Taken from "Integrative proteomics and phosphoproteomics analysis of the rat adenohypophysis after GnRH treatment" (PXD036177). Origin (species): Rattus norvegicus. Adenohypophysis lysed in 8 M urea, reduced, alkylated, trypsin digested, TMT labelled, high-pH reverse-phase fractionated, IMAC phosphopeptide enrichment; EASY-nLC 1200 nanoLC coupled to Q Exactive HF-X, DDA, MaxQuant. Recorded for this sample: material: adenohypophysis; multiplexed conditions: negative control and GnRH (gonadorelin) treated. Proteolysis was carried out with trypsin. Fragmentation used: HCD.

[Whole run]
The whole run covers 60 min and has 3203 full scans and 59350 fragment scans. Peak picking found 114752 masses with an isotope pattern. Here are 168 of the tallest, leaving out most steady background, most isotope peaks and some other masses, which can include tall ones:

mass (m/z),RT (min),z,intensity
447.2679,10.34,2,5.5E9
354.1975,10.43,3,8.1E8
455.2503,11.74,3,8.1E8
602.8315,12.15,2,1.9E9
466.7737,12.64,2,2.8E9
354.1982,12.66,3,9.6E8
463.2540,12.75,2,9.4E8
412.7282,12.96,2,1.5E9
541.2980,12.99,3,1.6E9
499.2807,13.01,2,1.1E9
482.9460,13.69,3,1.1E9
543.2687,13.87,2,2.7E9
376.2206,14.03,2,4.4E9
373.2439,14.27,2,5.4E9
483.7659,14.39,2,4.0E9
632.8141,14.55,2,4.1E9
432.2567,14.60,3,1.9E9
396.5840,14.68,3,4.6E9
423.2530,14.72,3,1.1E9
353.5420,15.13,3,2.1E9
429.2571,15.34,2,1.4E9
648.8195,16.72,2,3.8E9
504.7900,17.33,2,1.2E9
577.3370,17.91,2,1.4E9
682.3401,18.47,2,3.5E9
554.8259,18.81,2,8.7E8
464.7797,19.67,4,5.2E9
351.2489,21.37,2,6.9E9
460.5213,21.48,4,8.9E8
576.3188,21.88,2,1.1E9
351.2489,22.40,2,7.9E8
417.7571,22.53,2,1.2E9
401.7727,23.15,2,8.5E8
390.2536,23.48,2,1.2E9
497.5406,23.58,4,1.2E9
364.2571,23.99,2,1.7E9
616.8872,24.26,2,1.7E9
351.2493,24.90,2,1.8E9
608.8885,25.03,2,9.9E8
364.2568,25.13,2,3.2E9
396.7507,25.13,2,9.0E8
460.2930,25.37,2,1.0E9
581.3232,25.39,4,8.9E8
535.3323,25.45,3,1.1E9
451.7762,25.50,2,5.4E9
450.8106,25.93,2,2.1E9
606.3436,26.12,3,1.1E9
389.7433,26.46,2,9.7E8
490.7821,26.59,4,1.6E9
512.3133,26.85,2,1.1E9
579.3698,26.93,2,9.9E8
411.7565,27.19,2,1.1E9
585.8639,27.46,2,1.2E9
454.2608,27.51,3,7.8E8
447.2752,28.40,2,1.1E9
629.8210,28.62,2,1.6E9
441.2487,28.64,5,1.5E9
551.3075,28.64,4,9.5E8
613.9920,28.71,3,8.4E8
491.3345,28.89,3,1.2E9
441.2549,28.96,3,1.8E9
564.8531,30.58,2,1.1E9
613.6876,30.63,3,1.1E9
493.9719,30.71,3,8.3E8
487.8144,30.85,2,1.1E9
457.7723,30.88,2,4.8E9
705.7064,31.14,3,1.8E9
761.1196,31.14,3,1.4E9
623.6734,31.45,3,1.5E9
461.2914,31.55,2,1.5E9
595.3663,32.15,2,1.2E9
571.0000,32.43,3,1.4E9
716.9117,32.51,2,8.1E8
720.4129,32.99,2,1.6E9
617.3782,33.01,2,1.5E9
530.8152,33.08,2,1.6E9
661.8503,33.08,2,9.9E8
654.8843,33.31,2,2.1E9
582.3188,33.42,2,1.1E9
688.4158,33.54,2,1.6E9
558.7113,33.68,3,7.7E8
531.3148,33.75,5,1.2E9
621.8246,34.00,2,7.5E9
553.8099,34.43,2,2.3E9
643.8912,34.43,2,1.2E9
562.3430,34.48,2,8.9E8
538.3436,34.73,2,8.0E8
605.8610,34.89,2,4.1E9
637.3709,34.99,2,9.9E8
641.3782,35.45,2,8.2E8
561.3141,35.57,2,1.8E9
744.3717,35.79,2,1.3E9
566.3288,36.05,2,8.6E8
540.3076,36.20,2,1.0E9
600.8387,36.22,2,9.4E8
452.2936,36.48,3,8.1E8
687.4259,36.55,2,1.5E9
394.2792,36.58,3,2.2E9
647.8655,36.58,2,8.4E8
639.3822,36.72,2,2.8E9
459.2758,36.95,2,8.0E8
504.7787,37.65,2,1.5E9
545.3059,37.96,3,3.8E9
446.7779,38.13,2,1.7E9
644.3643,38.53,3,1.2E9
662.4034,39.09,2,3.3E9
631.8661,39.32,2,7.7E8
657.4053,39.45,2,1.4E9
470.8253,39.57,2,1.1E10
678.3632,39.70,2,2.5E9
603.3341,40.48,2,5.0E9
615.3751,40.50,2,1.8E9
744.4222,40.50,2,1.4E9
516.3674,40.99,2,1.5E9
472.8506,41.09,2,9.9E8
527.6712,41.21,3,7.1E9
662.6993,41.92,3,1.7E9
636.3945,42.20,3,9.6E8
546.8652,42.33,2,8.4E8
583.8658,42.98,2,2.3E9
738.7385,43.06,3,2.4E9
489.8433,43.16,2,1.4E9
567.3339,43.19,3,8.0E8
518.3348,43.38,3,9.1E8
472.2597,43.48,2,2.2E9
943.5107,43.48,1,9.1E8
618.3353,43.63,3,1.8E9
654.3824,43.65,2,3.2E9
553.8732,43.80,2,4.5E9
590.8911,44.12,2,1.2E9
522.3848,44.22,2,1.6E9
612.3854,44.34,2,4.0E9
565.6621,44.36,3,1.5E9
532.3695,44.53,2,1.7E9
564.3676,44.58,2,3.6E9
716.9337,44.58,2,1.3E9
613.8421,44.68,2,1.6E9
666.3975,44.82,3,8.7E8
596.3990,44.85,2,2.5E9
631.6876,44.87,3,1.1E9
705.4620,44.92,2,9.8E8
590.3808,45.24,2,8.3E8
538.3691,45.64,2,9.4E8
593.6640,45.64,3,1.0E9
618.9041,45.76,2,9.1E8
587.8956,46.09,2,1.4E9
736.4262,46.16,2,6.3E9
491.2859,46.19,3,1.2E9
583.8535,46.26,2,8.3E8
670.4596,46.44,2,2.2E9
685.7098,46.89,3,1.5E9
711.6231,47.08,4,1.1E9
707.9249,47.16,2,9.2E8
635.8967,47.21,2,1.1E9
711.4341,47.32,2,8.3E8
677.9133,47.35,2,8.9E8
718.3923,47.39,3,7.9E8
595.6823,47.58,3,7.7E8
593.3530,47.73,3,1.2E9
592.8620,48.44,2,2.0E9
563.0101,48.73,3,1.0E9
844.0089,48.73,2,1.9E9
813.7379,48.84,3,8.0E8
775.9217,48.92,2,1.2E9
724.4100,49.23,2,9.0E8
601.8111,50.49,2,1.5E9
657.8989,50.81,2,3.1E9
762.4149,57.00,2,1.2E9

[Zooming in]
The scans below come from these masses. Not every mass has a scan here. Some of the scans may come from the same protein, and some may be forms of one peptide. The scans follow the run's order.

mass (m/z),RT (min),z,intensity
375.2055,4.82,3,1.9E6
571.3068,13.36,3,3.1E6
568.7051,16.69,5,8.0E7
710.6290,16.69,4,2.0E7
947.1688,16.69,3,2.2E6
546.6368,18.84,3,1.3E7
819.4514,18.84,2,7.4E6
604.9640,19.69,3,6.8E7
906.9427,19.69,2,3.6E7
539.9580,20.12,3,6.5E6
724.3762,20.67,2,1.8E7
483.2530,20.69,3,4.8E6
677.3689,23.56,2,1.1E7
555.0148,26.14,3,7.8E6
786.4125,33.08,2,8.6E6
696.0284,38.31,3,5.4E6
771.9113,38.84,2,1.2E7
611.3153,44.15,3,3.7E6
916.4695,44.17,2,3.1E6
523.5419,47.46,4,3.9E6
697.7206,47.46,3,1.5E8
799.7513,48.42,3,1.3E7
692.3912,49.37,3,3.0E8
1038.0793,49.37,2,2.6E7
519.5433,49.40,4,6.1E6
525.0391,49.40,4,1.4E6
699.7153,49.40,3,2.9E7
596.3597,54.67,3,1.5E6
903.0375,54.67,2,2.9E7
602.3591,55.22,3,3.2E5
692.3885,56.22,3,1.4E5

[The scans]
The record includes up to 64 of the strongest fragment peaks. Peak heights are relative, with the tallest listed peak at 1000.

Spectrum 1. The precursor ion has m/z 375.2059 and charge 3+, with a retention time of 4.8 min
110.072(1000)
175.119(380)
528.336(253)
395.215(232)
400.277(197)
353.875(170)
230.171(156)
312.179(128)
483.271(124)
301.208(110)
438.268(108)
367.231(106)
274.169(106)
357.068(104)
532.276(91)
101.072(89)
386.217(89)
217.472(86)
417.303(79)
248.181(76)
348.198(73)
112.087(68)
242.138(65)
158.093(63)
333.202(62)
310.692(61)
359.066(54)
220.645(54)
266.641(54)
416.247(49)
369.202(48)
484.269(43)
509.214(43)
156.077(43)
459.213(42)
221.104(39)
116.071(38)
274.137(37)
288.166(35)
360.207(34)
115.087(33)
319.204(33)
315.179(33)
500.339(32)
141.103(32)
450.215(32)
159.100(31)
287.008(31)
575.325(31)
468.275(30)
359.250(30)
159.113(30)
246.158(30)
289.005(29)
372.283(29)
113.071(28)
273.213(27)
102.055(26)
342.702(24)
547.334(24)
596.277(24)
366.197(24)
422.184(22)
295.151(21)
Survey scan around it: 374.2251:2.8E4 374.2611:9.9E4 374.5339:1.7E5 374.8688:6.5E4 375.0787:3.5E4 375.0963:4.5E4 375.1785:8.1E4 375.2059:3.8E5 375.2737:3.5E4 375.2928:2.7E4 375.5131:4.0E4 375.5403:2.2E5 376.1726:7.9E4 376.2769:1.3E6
Ranked matches:
#1 [TMT6plex]-AVQHM[Oxidation]HR	firm
From: Cyclin-G-associated kinase (Gak, P97874)
Assignments:
imm. Q	101.072
imm. H	110.072
imm. R-NH3	112.087
y1-NH3	158.093
y1	175.119
intact tag	230.171
a1	273.213
y2-NH3	295.151
b1	301.208
y2	312.179
b4^2	333.202
parent-CH4SO^3	353.875
parent-H2O^3	369.202
a2	372.283
y3-CH4SO	395.215
b2	400.277
y3	459.213
a3	500.339
b3	528.336
y4-CH4SO	532.276
y4	596.277

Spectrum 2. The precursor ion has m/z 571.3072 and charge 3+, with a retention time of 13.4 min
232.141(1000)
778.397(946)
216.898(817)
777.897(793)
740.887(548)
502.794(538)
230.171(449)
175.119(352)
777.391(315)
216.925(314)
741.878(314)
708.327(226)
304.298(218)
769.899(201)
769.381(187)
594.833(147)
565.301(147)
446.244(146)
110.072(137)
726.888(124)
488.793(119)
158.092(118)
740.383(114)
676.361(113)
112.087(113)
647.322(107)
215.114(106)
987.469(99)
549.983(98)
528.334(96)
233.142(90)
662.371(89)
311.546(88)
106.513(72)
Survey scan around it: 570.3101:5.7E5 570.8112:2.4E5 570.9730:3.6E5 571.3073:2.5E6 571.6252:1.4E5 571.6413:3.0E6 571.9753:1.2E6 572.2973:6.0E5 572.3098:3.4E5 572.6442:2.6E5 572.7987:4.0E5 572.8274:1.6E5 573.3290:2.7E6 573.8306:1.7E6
Ranked matches:
#1 [TMT6plex]-SQ[Deamidated]SNK[TMT6plex]PSYEGR	good
From: Secretogranin-1 (Chgb, O35314)
Assignments:
imm. R-NH3	112.087
y1-NH3	158.092
y1	175.119
y2-NH3	215.114
intact tag	230.171
y2	232.141
y2 13C	233.142
b2	446.244
b5^2	502.794
parent-H2O^3	565.301
b7^2	594.833
b4	647.322
b8^2	676.361
y6	708.327
b9^2	740.887

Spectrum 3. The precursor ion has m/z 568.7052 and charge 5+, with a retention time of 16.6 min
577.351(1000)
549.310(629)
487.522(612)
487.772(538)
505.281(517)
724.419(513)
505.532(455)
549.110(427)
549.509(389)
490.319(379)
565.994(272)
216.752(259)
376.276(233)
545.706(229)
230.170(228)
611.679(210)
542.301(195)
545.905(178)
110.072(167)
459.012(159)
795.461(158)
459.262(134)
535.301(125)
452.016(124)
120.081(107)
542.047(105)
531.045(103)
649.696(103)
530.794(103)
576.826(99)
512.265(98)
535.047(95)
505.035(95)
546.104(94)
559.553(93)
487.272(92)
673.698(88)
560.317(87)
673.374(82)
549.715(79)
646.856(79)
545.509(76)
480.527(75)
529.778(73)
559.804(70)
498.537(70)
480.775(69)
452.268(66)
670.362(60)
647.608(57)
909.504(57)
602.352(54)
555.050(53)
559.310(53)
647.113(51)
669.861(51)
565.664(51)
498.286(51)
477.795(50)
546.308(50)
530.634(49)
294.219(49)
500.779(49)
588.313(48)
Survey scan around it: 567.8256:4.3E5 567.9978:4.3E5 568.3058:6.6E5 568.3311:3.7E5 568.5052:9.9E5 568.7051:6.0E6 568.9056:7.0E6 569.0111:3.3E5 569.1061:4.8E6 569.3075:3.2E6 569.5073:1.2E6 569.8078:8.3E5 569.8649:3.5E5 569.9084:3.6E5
Ranked matches:
#1 [TMT6plex]-K[TMT6plex]HTEES[Phospho]GEK[TMT6plex]HNAFSNK[TMT6plex]	good
From: Secretogranin-1 (Chgb, O35314)
Assignments:
imm. H	110.072
imm. F	120.081
intact tag	230.170
b1^2	294.219
y1	376.276
b4^2	477.795
y2	490.319
y10^3	530.634
parent-H3PO4^5	549.110
parent-H3PO4^5 13C	549.310
parent-H3PO4^5 13C2	549.509
parent-H3PO4^5 13C3	549.715
b6-H3PO4^2	576.826
y3	577.351
b8-H3PO4^2	669.861
b8-H3PO4^2 13C	670.362
y4	724.419
y5	795.461
y6	909.504

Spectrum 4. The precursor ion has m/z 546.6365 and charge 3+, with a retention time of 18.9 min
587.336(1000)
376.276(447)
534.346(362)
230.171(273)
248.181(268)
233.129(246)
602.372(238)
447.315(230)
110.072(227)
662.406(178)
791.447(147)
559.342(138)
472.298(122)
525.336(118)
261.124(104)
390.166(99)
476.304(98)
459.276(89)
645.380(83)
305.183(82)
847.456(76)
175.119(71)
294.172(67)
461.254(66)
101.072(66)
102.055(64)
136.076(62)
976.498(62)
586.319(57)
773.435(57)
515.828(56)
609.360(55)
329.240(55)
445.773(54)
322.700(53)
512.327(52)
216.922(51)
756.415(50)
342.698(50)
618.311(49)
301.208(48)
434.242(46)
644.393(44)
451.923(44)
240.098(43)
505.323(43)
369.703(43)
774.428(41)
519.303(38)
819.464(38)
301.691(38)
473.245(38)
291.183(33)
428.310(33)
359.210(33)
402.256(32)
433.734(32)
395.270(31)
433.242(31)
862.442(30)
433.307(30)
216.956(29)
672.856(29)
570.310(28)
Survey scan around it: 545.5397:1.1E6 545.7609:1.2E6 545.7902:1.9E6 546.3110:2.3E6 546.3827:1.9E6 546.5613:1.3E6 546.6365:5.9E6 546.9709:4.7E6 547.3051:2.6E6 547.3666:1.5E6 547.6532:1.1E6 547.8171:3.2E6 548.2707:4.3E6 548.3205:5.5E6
Ranked matches:
#1 [TMT6plex]-ATGQPYEQSAK[TMT6plex]	firm
From: Cyclin-G-associated kinase (Gak, P97874)
Assignments:
imm. Q	101.072
imm. E	102.055
imm. Y	136.076
intact tag	230.171
int. PY-CO	233.129
int. PY	261.124
b1	301.208
y4-H2O^2	322.700
y1	376.276
int. PYE	390.166
b2	402.256
y2	447.315
b3	459.276
y3	534.346
a4	559.342
b4-NH3	570.310
b4	587.336
y4-H2O	644.393
y4-NH3	645.380
y4	662.406
y5-H2O	773.435
y5-NH3	774.428
y5	791.447
b6	847.456
b7	976.498

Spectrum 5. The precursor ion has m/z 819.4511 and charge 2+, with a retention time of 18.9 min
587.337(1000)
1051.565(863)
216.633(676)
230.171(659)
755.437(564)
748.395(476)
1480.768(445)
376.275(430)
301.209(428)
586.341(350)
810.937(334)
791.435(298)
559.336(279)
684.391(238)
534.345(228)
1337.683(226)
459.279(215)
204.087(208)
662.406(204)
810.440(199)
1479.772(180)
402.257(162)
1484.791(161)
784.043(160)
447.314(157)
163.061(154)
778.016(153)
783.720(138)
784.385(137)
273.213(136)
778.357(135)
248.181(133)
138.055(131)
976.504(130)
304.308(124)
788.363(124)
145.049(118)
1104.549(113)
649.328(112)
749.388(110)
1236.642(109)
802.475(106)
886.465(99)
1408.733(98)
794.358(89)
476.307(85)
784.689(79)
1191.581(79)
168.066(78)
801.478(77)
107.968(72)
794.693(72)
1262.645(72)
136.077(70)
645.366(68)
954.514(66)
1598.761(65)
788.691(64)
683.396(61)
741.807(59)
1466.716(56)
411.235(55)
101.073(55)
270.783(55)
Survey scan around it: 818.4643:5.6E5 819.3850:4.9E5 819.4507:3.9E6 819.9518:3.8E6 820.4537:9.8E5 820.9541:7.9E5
Same neutral mass as scan 4, at another charge and at about the same time. Recurring here: scan 4's b3, b4, b7, y1, y2, y3, y4 and y5.
Ranked matches:
#1 [TMT6plex]-ATGQPYEQSAK[TMT6plex]	firm
From: Cyclin-G-associated kinase (Gak, P97874)
Assignments:
imm. Q	101.073
imm. Y	136.077
intact tag	230.171
a1	273.213
b1	301.209
y1	376.275
b2	402.257
y2	447.314
b3	459.279
y3	534.345
b4	587.337
y4	662.406
b5	684.391
y5	791.435
parent-H2O^2	810.440
parent-NH3^2	810.937
y6	954.514
b7	976.504
y7	1051.565
b8	1104.549
b9	1191.581
y9	1236.642
b10	1262.645
y10	1337.683

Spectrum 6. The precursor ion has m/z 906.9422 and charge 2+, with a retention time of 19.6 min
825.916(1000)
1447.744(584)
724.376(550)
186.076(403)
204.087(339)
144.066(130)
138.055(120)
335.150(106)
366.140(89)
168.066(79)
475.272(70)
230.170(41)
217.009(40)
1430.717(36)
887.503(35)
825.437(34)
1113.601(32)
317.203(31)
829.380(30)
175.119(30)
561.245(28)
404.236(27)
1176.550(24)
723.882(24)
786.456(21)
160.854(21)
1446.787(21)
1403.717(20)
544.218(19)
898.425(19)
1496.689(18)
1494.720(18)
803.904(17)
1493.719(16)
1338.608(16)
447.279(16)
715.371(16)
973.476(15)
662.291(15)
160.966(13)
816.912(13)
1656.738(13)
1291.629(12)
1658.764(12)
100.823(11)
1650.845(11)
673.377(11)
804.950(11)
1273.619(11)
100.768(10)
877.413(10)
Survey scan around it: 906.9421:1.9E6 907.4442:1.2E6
Ranked matches:
#1 [TMT6plex]-SSAPTITPEC[Carbamidomethyl]R + O-linked sugar of composition HexNAc1Hex1 (+365.132 Da) (site open)	good
From: Secretogranin-1 (Chgb, O35314)
Assignments:
HexNAc fragment oxonium	138.055
HexNAc fragment oxonium	144.066
HexNAc-2H2O oxonium	168.066
y1	175.119
HexNAc-H2O oxonium	186.076
HexNAc oxonium	204.087
intact tag	230.170
b1	317.203
y2	335.150
HexHexNAc oxonium	366.140
b2	404.236
a3	447.279
b3	475.272
y4-NH3	544.218
y4	561.245
y5	662.291
b5	673.377
Y0^2	724.376
b6	786.456
Y1^2	825.916
b7	887.503
y8	973.476
b9	1113.601
Y0	1447.744

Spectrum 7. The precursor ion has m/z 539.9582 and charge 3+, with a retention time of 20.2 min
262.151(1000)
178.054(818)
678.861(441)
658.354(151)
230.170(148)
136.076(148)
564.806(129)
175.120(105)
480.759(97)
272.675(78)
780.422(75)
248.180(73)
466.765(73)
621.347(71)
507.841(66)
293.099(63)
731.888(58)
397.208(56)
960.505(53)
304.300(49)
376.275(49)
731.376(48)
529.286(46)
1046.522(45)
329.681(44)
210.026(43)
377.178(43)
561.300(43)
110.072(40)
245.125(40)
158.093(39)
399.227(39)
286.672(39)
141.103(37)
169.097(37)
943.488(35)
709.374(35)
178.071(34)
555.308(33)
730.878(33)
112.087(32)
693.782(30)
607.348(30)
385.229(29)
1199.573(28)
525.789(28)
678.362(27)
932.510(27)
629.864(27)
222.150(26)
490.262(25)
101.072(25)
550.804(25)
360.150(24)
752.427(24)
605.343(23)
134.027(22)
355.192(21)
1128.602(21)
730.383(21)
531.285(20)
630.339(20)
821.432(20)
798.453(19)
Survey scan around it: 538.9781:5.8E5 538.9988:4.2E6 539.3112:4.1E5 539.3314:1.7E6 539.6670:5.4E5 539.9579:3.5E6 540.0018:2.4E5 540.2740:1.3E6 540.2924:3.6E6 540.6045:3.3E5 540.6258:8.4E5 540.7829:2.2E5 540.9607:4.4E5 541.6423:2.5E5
Ranked matches:
#1 [TMT6plex]-GREPGAYPALDSR	firm
From: Secretogranin-1 (Chgb, O35314)
Assignments:
imm. R-NH3	112.087
imm. Y	136.076
int. PA-CO	141.103
y1-NH3	158.093
int. PA	169.097
y1	175.120
b2^2	222.150
intact tag	230.170
y2-NH3	245.125
y2	262.151
b3^2	286.672
y6^2	329.681
b5-NH3^2	355.192
y3-NH3	360.150
y3	377.178
int. PALD	397.208
b6^2	399.227
b7^2	480.759
y4	490.262
b8^2	529.286
b3-NH3	555.308
y5	561.300
b9^2	564.806
b10^2	621.347
y6	658.354
b11^2	678.861
b6-NH3	780.422
b7-NH3	943.488
b7	960.505
y10	1046.522
b9	1128.602

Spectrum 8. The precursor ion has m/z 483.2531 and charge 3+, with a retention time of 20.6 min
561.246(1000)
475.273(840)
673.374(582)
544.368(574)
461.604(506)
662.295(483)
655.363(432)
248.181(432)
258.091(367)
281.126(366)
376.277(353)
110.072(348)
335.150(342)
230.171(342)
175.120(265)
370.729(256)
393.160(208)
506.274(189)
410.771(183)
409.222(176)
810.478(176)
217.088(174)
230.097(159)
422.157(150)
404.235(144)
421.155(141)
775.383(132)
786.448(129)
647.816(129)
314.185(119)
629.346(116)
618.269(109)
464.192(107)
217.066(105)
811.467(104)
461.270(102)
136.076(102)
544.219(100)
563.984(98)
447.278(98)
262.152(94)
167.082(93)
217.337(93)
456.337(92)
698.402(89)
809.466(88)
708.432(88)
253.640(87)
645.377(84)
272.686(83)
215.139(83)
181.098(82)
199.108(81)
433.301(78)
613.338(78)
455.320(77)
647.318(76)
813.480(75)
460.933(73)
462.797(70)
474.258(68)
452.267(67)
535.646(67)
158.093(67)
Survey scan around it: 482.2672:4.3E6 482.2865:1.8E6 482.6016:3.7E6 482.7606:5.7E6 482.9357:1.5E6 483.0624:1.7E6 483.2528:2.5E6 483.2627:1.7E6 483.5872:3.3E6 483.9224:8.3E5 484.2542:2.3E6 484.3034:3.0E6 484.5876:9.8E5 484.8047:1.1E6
Ranked matches:
#1 [TMT6plex]-SSAPTITPEC[Carbamidomethyl]R	firm
From: Secretogranin-1 (Chgb, O35314)
Assignments:
y1-NH3	158.093
y1	175.120
int. PT-H2O	181.098
int. PT	199.108
int. TI	215.139
intact tag	230.171
y4^2	281.126
y2	335.150
b2	404.235
a3	447.278
y3	464.192
b3	475.273
y4-NH3	544.219
y4	561.246
a5	645.377
b5-H2O	655.363
y5	662.295
b5	673.374
y6	775.383

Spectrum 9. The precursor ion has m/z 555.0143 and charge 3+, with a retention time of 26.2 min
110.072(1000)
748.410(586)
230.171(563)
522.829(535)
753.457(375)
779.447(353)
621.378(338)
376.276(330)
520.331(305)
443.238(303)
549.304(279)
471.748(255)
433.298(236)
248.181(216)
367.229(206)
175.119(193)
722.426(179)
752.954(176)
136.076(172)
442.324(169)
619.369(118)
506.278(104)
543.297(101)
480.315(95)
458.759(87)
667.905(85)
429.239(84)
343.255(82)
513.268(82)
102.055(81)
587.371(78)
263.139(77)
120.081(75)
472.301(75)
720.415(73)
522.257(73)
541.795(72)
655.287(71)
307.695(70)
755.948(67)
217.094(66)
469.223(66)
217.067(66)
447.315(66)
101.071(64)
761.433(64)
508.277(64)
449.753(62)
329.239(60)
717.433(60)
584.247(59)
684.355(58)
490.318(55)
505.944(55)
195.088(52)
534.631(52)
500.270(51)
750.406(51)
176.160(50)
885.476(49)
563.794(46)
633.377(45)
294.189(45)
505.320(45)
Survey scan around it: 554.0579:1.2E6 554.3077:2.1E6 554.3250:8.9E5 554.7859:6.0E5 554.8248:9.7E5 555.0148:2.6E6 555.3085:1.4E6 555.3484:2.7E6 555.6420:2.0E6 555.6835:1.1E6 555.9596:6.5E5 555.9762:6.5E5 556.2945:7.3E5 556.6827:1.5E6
Ranked matches:
#1 [TMT6plex]-VLTEEEK[TMT6plex]K[TMT6plex]	good
From: Secretogranin-1 (Chgb, O35314)
Assignments:
imm. E	102.055
intact tag	230.171
b1	329.239
y1	376.276
b2	442.324
y7^2	667.905

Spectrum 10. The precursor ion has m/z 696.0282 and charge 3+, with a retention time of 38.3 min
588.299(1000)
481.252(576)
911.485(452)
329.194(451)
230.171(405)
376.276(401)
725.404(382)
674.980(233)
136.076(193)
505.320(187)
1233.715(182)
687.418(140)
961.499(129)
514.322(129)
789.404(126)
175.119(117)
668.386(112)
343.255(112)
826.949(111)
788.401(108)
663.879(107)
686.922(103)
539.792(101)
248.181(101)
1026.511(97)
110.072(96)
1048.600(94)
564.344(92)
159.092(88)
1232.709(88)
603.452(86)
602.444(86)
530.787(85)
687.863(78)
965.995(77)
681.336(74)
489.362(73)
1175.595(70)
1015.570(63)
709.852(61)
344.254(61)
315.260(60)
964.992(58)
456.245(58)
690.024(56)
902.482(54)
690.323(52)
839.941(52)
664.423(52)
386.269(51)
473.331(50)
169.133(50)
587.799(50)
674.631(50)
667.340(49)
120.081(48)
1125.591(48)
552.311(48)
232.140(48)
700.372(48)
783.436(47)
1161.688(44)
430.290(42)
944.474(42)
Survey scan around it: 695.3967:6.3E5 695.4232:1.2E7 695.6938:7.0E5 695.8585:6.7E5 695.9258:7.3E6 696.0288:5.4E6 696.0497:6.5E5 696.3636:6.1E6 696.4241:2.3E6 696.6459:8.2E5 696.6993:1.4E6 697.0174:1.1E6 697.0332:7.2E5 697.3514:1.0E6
Ranked matches:
#1 [TMT6plex]-RPFSEDVN[Deamidated]WGYEK[TMT6plex]	firm
From: Secretogranin-1 (Chgb, O35314)
Assignments:
imm. F	120.081
imm. Y	136.076
imm. W	159.092
intact tag	230.171
y1	376.276
b1	386.269
y5^2	456.245
b6^2	481.252
y2	505.320
b7^2	530.787
b8^2	588.299
y3	668.386
b9^2	681.336
parent-H2O^3	690.024
b10^2	709.852
y4	725.404
y5	911.485
b6-NH3	944.474
b6	961.499
y6	1026.511
y7	1125.591
b8	1175.595

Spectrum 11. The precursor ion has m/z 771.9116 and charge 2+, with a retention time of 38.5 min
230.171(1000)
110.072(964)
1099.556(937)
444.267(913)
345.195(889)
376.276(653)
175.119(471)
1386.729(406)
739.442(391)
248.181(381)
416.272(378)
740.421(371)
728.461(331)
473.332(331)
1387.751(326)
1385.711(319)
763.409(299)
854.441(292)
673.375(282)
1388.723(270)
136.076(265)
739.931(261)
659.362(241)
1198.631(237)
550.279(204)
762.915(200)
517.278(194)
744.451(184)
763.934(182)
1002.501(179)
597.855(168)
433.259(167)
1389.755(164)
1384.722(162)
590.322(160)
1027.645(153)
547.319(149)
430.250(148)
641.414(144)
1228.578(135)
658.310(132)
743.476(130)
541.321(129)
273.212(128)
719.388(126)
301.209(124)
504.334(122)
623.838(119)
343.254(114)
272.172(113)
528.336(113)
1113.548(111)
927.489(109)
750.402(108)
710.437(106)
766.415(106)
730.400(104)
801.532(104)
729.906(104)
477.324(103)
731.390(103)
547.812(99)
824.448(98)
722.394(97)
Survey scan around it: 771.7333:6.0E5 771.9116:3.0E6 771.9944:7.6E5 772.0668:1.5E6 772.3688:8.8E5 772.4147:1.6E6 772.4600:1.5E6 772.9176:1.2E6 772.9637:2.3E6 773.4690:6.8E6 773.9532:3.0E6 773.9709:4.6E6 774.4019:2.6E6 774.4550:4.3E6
Ranked matches:
#1 [TMT6plex]-DVPPWENTSLR	firm
From: Cyclin-G-associated kinase (Gak, P97874)
Assignments:
y1	175.119
intact tag	230.171
b1	345.195
a2	416.272
b2	444.267
b3	541.321
y9^2	550.279
y5	590.322
parent-H2O^2	762.915
parent-NH3^2	763.409
b5	824.448
y8	1002.501
y9	1099.556
y10	1198.631

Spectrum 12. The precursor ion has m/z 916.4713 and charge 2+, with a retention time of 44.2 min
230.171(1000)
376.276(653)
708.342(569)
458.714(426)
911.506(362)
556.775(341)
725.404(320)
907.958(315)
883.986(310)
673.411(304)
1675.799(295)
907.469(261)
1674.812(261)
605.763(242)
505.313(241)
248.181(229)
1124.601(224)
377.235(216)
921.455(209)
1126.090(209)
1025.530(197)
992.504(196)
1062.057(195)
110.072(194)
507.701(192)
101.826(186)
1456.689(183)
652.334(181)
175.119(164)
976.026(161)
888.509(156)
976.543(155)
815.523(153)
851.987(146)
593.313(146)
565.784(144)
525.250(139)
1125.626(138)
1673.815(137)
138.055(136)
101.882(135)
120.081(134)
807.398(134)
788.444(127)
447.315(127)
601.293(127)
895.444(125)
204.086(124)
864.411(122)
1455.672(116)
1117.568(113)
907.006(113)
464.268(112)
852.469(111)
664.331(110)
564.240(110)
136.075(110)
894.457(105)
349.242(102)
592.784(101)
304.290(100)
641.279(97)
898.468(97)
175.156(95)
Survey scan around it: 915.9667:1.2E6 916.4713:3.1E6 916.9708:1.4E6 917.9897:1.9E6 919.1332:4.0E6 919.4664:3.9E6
Against scan 10, the neutral mass is about 254.13 Da lighter. Recurring here: that scan's y1, y2 and y4. Moved by the same mass: scan 10's b8 to 921.455 (b6 here).
Ranked matches:
#1 [TMT6plex]-FSEDVNWGYEK[TMT6plex]	firm
From: Secretogranin-1 (Chgb, O35314)
Assignments:
imm. F	120.081
imm. Y	136.075
intact tag	230.171
a1	349.242
y1	376.276
b1	377.235
b2	464.268
y2	505.313
b3	593.313
b4	708.342
y4	725.404
b5	807.398
y5-NH3	894.457
parent-H2O^2	907.469
parent-NH3^2	907.958
b6	921.455
y6	1025.530
y7	1124.601
y10	1455.672

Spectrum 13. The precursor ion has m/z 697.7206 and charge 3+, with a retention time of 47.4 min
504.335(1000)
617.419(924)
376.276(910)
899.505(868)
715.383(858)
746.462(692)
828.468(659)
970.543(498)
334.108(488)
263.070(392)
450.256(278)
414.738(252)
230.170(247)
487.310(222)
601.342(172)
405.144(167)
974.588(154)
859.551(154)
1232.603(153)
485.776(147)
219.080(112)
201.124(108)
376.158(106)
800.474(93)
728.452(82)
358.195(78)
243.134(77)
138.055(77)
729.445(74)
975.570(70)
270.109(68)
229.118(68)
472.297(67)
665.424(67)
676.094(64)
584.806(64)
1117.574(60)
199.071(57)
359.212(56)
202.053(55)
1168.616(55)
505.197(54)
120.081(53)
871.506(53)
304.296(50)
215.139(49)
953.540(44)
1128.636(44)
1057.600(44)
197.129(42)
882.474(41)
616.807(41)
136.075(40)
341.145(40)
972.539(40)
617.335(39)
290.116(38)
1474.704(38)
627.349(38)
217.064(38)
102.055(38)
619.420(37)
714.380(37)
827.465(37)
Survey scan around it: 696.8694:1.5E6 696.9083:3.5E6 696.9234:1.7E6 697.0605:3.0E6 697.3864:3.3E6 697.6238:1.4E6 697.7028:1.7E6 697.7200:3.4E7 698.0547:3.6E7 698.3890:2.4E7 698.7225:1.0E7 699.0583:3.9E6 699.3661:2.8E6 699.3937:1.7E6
Ranked matches:
#1 [TMT6plex]-ELENLAAM[Oxidation]DLELQK[TMT6plex]	firm
From: Secretogranin-1 (Chgb, O35314)
Assignments:
imm. E	102.055
int. DL-CO	201.124
int. LE-CO	215.139
int. AM[Oxidation]	219.080
int. DL	229.118
intact tag	230.170
int. LE	243.134
int. M[Oxidation]D	263.070
int. AAM[Oxidation]	290.116
int. AM[Oxidation]D	334.108
b1	359.212
y1	376.276
int. AAM[Oxidation]D	405.144
b2	472.297
y2-NH3	487.310
y2	504.335
int. M[Oxidation]DLE	505.197
b3	601.342
y3	617.419
b4	715.383
y4-H2O	728.452
y4	746.462
a5	800.474
b5	828.468
y5	859.551
a6	871.506
b6-NH3	882.474
b6	899.505
b7	970.543
b8	1117.574
b9	1232.603

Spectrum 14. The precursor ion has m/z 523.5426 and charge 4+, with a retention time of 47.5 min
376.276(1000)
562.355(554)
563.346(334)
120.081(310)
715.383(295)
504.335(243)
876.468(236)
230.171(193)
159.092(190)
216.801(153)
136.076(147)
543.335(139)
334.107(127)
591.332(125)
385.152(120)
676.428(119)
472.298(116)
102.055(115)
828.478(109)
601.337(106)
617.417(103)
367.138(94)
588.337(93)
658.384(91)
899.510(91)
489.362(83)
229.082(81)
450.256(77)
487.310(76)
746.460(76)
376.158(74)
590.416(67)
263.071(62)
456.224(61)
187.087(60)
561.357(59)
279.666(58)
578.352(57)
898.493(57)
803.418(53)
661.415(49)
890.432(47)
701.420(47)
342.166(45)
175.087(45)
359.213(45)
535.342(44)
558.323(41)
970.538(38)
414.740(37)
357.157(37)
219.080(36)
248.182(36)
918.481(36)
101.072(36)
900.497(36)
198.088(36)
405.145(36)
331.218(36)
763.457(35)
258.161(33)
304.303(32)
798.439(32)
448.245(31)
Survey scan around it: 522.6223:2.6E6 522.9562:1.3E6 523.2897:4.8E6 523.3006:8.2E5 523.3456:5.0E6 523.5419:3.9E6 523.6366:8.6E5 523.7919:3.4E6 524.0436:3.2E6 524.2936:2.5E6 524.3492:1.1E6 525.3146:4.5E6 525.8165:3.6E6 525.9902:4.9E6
The same neutral mass as scan 13, at another charge and at about the same time. Recurring here: that scan's b4, b5, b6, b7, y1, y2, y3 and y4.
Ranked matches:
#1 [TMT6plex]-ELENLAAM[Oxidation]DLELQK[TMT6plex]	firm
From: Secretogranin-1 (Chgb, O35314)
Assignments:
imm. Q	101.072
imm. E	102.055
intact tag	230.171
a1	331.218
int. AM[Oxidation]D	334.107
b1	359.213
y1	376.276
int. AAM[Oxidation]D	405.145
b2	472.298
y2-NH3	487.310
y2	504.335
b3	601.337
y3	617.417
b4	715.383
y4	746.460
b5	828.478
b6	899.510
b7	970.538

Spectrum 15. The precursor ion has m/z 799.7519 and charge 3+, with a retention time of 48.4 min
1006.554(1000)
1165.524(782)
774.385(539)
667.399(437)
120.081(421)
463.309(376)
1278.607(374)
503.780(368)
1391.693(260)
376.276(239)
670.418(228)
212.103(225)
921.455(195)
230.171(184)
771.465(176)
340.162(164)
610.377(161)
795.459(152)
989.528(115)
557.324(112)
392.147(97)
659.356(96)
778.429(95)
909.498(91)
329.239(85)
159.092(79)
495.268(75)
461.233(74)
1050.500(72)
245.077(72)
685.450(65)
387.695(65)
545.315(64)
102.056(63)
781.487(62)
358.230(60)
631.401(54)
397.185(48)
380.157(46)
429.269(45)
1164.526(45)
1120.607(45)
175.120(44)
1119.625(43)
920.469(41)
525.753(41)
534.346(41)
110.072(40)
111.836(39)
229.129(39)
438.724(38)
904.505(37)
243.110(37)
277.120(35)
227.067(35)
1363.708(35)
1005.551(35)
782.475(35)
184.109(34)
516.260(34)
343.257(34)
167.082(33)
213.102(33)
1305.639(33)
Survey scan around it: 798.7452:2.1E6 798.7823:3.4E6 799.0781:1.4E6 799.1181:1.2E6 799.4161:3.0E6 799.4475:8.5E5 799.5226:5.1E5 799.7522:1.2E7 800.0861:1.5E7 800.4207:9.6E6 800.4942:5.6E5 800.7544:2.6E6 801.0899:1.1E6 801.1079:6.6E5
Ranked matches:
#1 [TMT6plex]-VSENDFEDLLPNQGFSK[TMT6plex]	firm
From: Cyclin-G-associated kinase (Gak, P97874)
Assignments:
imm. E	102.056
imm. F	120.081
int. PN-CO	184.109
int. PN	212.103
int. ED-H2O	227.067
intact tag	230.171
int. NQ	243.110
int. ED	245.077
int. FE	277.120
b1	329.239
int. PNQ	340.162
y1	376.276
int. DFE	392.147
int. PNQG	397.185
y2	463.309
y7-NH3^2	495.268
y7^2	503.780
b3	545.315
y3	610.377
b4	659.356
y4	667.399
b5	774.385
y5-NH3	778.429
y5	795.459
y6	909.498
b6	921.455
y7-NH3	989.528
y7	1006.554
b7	1050.500
b8	1165.524
b9	1278.607
b10	1391.693

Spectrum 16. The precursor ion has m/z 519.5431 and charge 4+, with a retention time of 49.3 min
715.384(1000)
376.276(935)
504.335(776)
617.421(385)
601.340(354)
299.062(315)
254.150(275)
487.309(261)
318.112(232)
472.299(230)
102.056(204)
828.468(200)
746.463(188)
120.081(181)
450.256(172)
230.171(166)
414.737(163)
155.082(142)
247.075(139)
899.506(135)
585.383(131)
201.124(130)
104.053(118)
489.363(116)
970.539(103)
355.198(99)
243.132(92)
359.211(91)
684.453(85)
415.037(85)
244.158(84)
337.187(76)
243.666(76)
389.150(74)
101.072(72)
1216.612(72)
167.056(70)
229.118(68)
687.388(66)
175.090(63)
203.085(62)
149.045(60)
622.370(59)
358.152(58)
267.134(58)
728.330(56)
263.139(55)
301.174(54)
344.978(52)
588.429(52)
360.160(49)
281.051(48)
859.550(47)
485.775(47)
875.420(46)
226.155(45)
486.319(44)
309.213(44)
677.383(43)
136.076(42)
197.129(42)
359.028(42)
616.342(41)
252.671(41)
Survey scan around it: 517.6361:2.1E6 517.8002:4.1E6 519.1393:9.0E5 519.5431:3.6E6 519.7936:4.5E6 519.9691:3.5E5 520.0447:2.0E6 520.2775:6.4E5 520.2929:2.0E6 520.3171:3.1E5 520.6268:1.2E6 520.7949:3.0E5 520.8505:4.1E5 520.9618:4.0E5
Relative to scan 13, this peptide measures about 16.00 Da lighter. The peaks in common include that scan's b5, b6, b7, y1, y2, y3, y4 and y5. Shifted by that mass: scan 13's b9 to 1216.612.
Ranked matches:
#1 [TMT6plex]-ELENLAAMDLELQK[TMT6plex]	firm
From: Secretogranin-1 (Chgb, O35314)
Assignments:
imm. Q	101.072
imm. E	102.056
imm. M	104.053
int. AM-CO	175.090
int. DL-CO	201.124
int. AM	203.085
int. DL	229.118
intact tag	230.171
int. LE	243.132
y2-NH3^2	244.158
int. MD	247.075
y2^2	252.671
y3^2	309.213
int. AMD	318.112
b1	359.211
int. MDL	360.160
y1	376.276
int. AAMD	389.150
b2	472.299
y2-NH3	487.309
y2	504.335
b3	601.340
y3	617.421
a4	687.388
b4	715.384
y4	746.463
b5	828.468
y5	859.550
b6	899.506
b7	970.539
b9	1216.612

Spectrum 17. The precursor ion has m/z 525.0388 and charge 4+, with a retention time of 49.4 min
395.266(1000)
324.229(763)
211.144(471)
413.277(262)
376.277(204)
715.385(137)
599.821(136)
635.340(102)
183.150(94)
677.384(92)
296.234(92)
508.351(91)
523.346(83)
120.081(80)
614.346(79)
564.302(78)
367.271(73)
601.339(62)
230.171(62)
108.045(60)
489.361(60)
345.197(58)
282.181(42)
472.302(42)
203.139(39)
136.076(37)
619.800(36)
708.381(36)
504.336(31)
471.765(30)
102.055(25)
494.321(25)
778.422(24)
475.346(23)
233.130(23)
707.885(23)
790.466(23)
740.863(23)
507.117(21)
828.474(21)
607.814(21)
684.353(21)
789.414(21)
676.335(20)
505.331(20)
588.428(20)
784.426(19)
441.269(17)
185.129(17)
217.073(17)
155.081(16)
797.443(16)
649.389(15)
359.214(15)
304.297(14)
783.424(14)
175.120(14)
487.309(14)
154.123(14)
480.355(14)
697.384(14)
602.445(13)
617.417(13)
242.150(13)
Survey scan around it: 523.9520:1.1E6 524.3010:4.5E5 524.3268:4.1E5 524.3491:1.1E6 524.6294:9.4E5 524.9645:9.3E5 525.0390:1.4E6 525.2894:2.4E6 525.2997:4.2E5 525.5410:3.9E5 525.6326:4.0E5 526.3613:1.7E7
Compared with scan 16, the neutral mass is about 21.98 Da heavier. The peaks in common include that scan's b1, b2, b3, b4, b5, y1, y2 and y3.
Ranked matches:
#1 [TMT6plex]-ELENLAAMDLELQK[TMT6plex], carrying a sodium ion in place of a proton (+21.982 Da) at an undetermined site	good
From: Secretogranin-1 (Chgb, O35314)
Assignments:
imm. E	102.055
intact tag	230.171
b1	359.214
y1	376.277
b2	472.302
y2-NH3	487.309
y2	504.336
y7^2	564.302
y8^2	599.821
b3	601.339
y3	617.417
y9^2	635.340
b4	715.385
b5	828.474

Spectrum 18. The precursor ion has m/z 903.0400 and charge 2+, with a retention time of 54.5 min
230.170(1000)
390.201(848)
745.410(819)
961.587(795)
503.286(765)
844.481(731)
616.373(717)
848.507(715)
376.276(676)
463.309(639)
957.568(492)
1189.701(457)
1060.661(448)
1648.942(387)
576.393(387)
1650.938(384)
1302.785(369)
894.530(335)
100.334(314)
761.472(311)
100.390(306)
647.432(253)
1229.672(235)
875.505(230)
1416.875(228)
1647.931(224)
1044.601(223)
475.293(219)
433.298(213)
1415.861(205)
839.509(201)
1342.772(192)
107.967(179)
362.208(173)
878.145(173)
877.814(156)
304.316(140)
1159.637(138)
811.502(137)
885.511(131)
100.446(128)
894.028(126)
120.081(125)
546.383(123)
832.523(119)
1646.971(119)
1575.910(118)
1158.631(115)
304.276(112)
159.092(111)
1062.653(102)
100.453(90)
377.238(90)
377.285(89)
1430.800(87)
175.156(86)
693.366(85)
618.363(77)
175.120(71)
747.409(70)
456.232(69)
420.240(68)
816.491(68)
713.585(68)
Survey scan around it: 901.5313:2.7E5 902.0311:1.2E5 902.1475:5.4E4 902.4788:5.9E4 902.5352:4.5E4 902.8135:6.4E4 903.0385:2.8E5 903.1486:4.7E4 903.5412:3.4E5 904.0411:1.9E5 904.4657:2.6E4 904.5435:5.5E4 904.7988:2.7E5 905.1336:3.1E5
Ranked matches:
#1 [TMT6plex]-C[Carbamidomethyl]IIEVLSNALSK[TMT6plex]	firm
From: Secretogranin-1 (Chgb, O35314)
Assignments:
intact tag	230.170
a1	362.208
y1	376.276
b1	390.201
y2	463.309
a2	475.293
b2	503.286
y3	576.393
b3	616.373
y4	647.432
b4	745.410
y5	761.472
a5	816.491
b5	844.481
y6	848.507
parent-H2O^2	894.028
parent-NH3^2	894.530
b6	957.568
y7	961.587
b7	1044.601
y8	1060.661
b8	1158.631
b8 13C	1159.637
y9	1189.701
b9	1229.672
y10	1302.785
b10	1342.772
y11	1415.861
y11 13C	1416.875

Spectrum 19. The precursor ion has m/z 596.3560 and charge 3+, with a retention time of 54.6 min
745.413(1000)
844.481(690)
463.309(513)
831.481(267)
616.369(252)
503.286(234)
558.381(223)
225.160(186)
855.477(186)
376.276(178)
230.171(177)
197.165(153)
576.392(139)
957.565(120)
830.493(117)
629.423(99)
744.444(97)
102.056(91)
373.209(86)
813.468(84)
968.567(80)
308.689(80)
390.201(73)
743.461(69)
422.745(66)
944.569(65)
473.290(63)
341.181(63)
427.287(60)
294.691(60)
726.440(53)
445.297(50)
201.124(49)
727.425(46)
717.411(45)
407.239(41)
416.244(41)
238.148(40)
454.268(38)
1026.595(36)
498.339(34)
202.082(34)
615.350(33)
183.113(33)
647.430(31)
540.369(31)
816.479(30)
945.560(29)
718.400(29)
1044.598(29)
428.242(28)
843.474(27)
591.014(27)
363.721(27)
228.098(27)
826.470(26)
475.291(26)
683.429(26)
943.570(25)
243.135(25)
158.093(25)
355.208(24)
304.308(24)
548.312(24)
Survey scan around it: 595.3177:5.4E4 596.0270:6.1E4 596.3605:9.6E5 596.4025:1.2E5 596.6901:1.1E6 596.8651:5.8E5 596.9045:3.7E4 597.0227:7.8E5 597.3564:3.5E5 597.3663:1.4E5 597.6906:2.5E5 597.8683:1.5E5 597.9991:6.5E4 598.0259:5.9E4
Ranked matches: unknown

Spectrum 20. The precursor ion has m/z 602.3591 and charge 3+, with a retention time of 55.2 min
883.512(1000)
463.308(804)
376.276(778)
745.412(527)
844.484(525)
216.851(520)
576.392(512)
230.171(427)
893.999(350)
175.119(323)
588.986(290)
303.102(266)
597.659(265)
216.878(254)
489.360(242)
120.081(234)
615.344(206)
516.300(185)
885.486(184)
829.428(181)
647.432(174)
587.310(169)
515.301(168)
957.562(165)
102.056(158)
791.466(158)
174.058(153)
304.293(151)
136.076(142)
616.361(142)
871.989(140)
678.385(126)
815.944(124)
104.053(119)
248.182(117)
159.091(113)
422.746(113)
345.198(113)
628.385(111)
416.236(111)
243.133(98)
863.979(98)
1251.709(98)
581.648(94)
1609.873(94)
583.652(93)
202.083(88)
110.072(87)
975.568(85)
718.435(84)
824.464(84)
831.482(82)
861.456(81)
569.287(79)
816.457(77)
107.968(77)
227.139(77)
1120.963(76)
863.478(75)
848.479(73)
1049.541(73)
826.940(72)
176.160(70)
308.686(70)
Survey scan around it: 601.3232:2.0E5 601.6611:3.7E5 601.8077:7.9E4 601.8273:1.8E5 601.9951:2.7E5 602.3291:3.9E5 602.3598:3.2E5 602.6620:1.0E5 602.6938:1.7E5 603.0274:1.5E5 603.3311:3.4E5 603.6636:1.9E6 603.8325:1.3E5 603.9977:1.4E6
The same neutral mass as scan 18, at another charge. Recurring here: that scan's b3, b4, b5, b6, y1, y2, y3 and y4.
Ranked matches:
#1 [TMT6plex]-C[Carbamidomethyl]IIEVLSNALSK[TMT6plex]	firm
From: Secretogranin-1 (Chgb, O35314)
Assignments:
imm. E	102.056
intact tag	230.171
y1	376.276
y6-NH3^2	416.236
y2	463.308
y3	576.392
b3	616.361
y4	647.432
b4	745.412
y6-NH3	831.482
b5	844.484
b6	957.562

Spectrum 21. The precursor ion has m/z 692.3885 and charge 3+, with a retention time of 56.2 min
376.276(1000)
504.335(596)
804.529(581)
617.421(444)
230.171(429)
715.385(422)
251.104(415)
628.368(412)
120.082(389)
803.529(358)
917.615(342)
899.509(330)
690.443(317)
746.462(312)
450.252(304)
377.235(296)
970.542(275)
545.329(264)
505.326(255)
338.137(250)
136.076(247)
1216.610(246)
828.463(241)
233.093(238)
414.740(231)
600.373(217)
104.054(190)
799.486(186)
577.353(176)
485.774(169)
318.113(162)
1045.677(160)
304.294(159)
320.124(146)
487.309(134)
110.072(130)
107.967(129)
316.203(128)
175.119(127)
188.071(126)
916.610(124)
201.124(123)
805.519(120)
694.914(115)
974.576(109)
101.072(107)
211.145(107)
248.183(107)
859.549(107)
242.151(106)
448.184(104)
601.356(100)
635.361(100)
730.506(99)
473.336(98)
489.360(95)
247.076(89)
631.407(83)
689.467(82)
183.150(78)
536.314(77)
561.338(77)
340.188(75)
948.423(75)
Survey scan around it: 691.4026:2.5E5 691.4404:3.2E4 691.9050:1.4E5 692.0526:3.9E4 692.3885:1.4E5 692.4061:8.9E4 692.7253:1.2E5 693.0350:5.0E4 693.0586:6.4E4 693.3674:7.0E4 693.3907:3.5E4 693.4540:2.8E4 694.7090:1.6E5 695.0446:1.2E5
The same neutral mass as scan 16, at another charge, but 7 min later. The peaks in common include that scan's b6, b7, b9, y1, y2, y3, y4 and y5.
Ranked matches:
#1 [TMT6plex]-ELENLAAMDLELQK[TMT6plex]	firm
From: Secretogranin-1 (Chgb, O35314)
Assignments:
imm. Q	101.072
imm. M	104.054
intact tag	230.171
int. AMD	318.113
y1	376.276
y2-NH3	487.309
y2	504.335
y3	617.421
b4	715.385
y4	746.462
b5	828.463
y5	859.549
b6	899.509
b7	970.542
y6	974.576
b9	1216.610

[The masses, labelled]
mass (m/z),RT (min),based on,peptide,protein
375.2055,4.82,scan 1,[TMT6plex]-AVQHM[Oxidation]HR,Gak
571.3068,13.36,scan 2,[TMT6plex]-SQ[Deamidated]SNK[TMT6plex]PSYEGR,Chgb
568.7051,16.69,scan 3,[TMT6plex]-K[TMT6plex]HTEES[Phospho]GEK[TMT6plex]HNAFSNK[TMT6plex],Chgb
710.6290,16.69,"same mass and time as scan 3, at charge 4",[TMT6plex]-K[TMT6plex]HTEES[Phospho]GEK[TMT6plex]HNAFSNK[TMT6plex],Chgb
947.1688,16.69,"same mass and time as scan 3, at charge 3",[TMT6plex]-K[TMT6plex]HTEES[Phospho]GEK[TMT6plex]HNAFSNK[TMT6plex],Chgb
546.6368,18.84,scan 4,[TMT6plex]-ATGQPYEQSAK[TMT6plex],Gak
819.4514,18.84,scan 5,[TMT6plex]-ATGQPYEQSAK[TMT6plex],Gak
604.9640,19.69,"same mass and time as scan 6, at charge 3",[TMT6plex]-SSAPTITPEC[Carbamidomethyl]R + O-linked sugar of composition HexNAc1Hex1 (+365.132 Da) (site open),Chgb
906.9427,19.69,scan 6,[TMT6plex]-SSAPTITPEC[Carbamidomethyl]R with O-linked sugar of composition HexNAc1Hex1 (+365.132 Da); the site is not settled,Chgb
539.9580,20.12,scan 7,[TMT6plex]-GREPGAYPALDSR,Chgb
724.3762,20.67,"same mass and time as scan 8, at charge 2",[TMT6plex]-SSAPTITPEC[Carbamidomethyl]R,Chgb
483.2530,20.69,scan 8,[TMT6plex]-SSAPTITPEC[Carbamidomethyl]R,Chgb
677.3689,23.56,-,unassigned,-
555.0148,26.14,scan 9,[TMT6plex]-VLTEEEK[TMT6plex]K[TMT6plex],Chgb
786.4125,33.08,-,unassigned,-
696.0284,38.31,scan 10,[TMT6plex]-RPFSEDVN[Deamidated]WGYEK[TMT6plex],Chgb
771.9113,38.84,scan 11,[TMT6plex]-DVPPWENTSLR,Gak
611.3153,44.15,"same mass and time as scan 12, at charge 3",[TMT6plex]-FSEDVNWGYEK[TMT6plex],Chgb
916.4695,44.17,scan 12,[TMT6plex]-FSEDVNWGYEK[TMT6plex],Chgb
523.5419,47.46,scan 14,[TMT6plex]-ELENLAAM[Oxidation]DLELQK[TMT6plex],Chgb
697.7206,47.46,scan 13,[TMT6plex]-ELENLAAM[Oxidation]DLELQK[TMT6plex],Chgb
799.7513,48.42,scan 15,[TMT6plex]-VSENDFEDLLPNQGFSK[TMT6plex],Gak
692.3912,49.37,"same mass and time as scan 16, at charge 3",[TMT6plex]-ELENLAAMDLELQK[TMT6plex],Chgb
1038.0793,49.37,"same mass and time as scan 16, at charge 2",[TMT6plex]-ELENLAAMDLELQK[TMT6plex],Chgb
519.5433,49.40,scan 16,[TMT6plex]-ELENLAAMDLELQK[TMT6plex],Chgb
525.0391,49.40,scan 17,"[TMT6plex]-ELENLAAMDLELQK[TMT6plex] and a sodium ion in place of a proton (+21.982 Da), position not fixed by the fragments",Chgb
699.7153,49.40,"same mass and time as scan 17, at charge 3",[TMT6plex]-ELENLAAMDLELQK[TMT6plex] with a sodium ion in place of a proton (+21.982 Da); the site is not settled,Chgb
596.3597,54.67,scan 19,unassigned,-
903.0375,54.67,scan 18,[TMT6plex]-C[Carbamidomethyl]IIEVLSNALSK[TMT6plex],Chgb
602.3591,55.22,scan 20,[TMT6plex]-C[Carbamidomethyl]IIEVLSNALSK[TMT6plex],Chgb
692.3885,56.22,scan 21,[TMT6plex]-ELENLAAMDLELQK[TMT6plex],Chgb

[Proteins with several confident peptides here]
- Scans 1, 4, 5, 11 and 15: 4 peptides of Cyclin-G-associated kinase (Gak, P97874). These scans cover residues 158-164, 716-726, 1170-1186 and 1273-1283 of its 1305 residues.
- Scans 2, 3, 6, 7, 8, 9, 10, 12, 13, 14, 16, 17, 18, 20 and 21: 9 peptides of Secretogranin-1 (Chgb, O35314). These scans cover residues 36-58, 185-200, 285-295, 418-430, 571-583 and 645-666 of its 675 residues.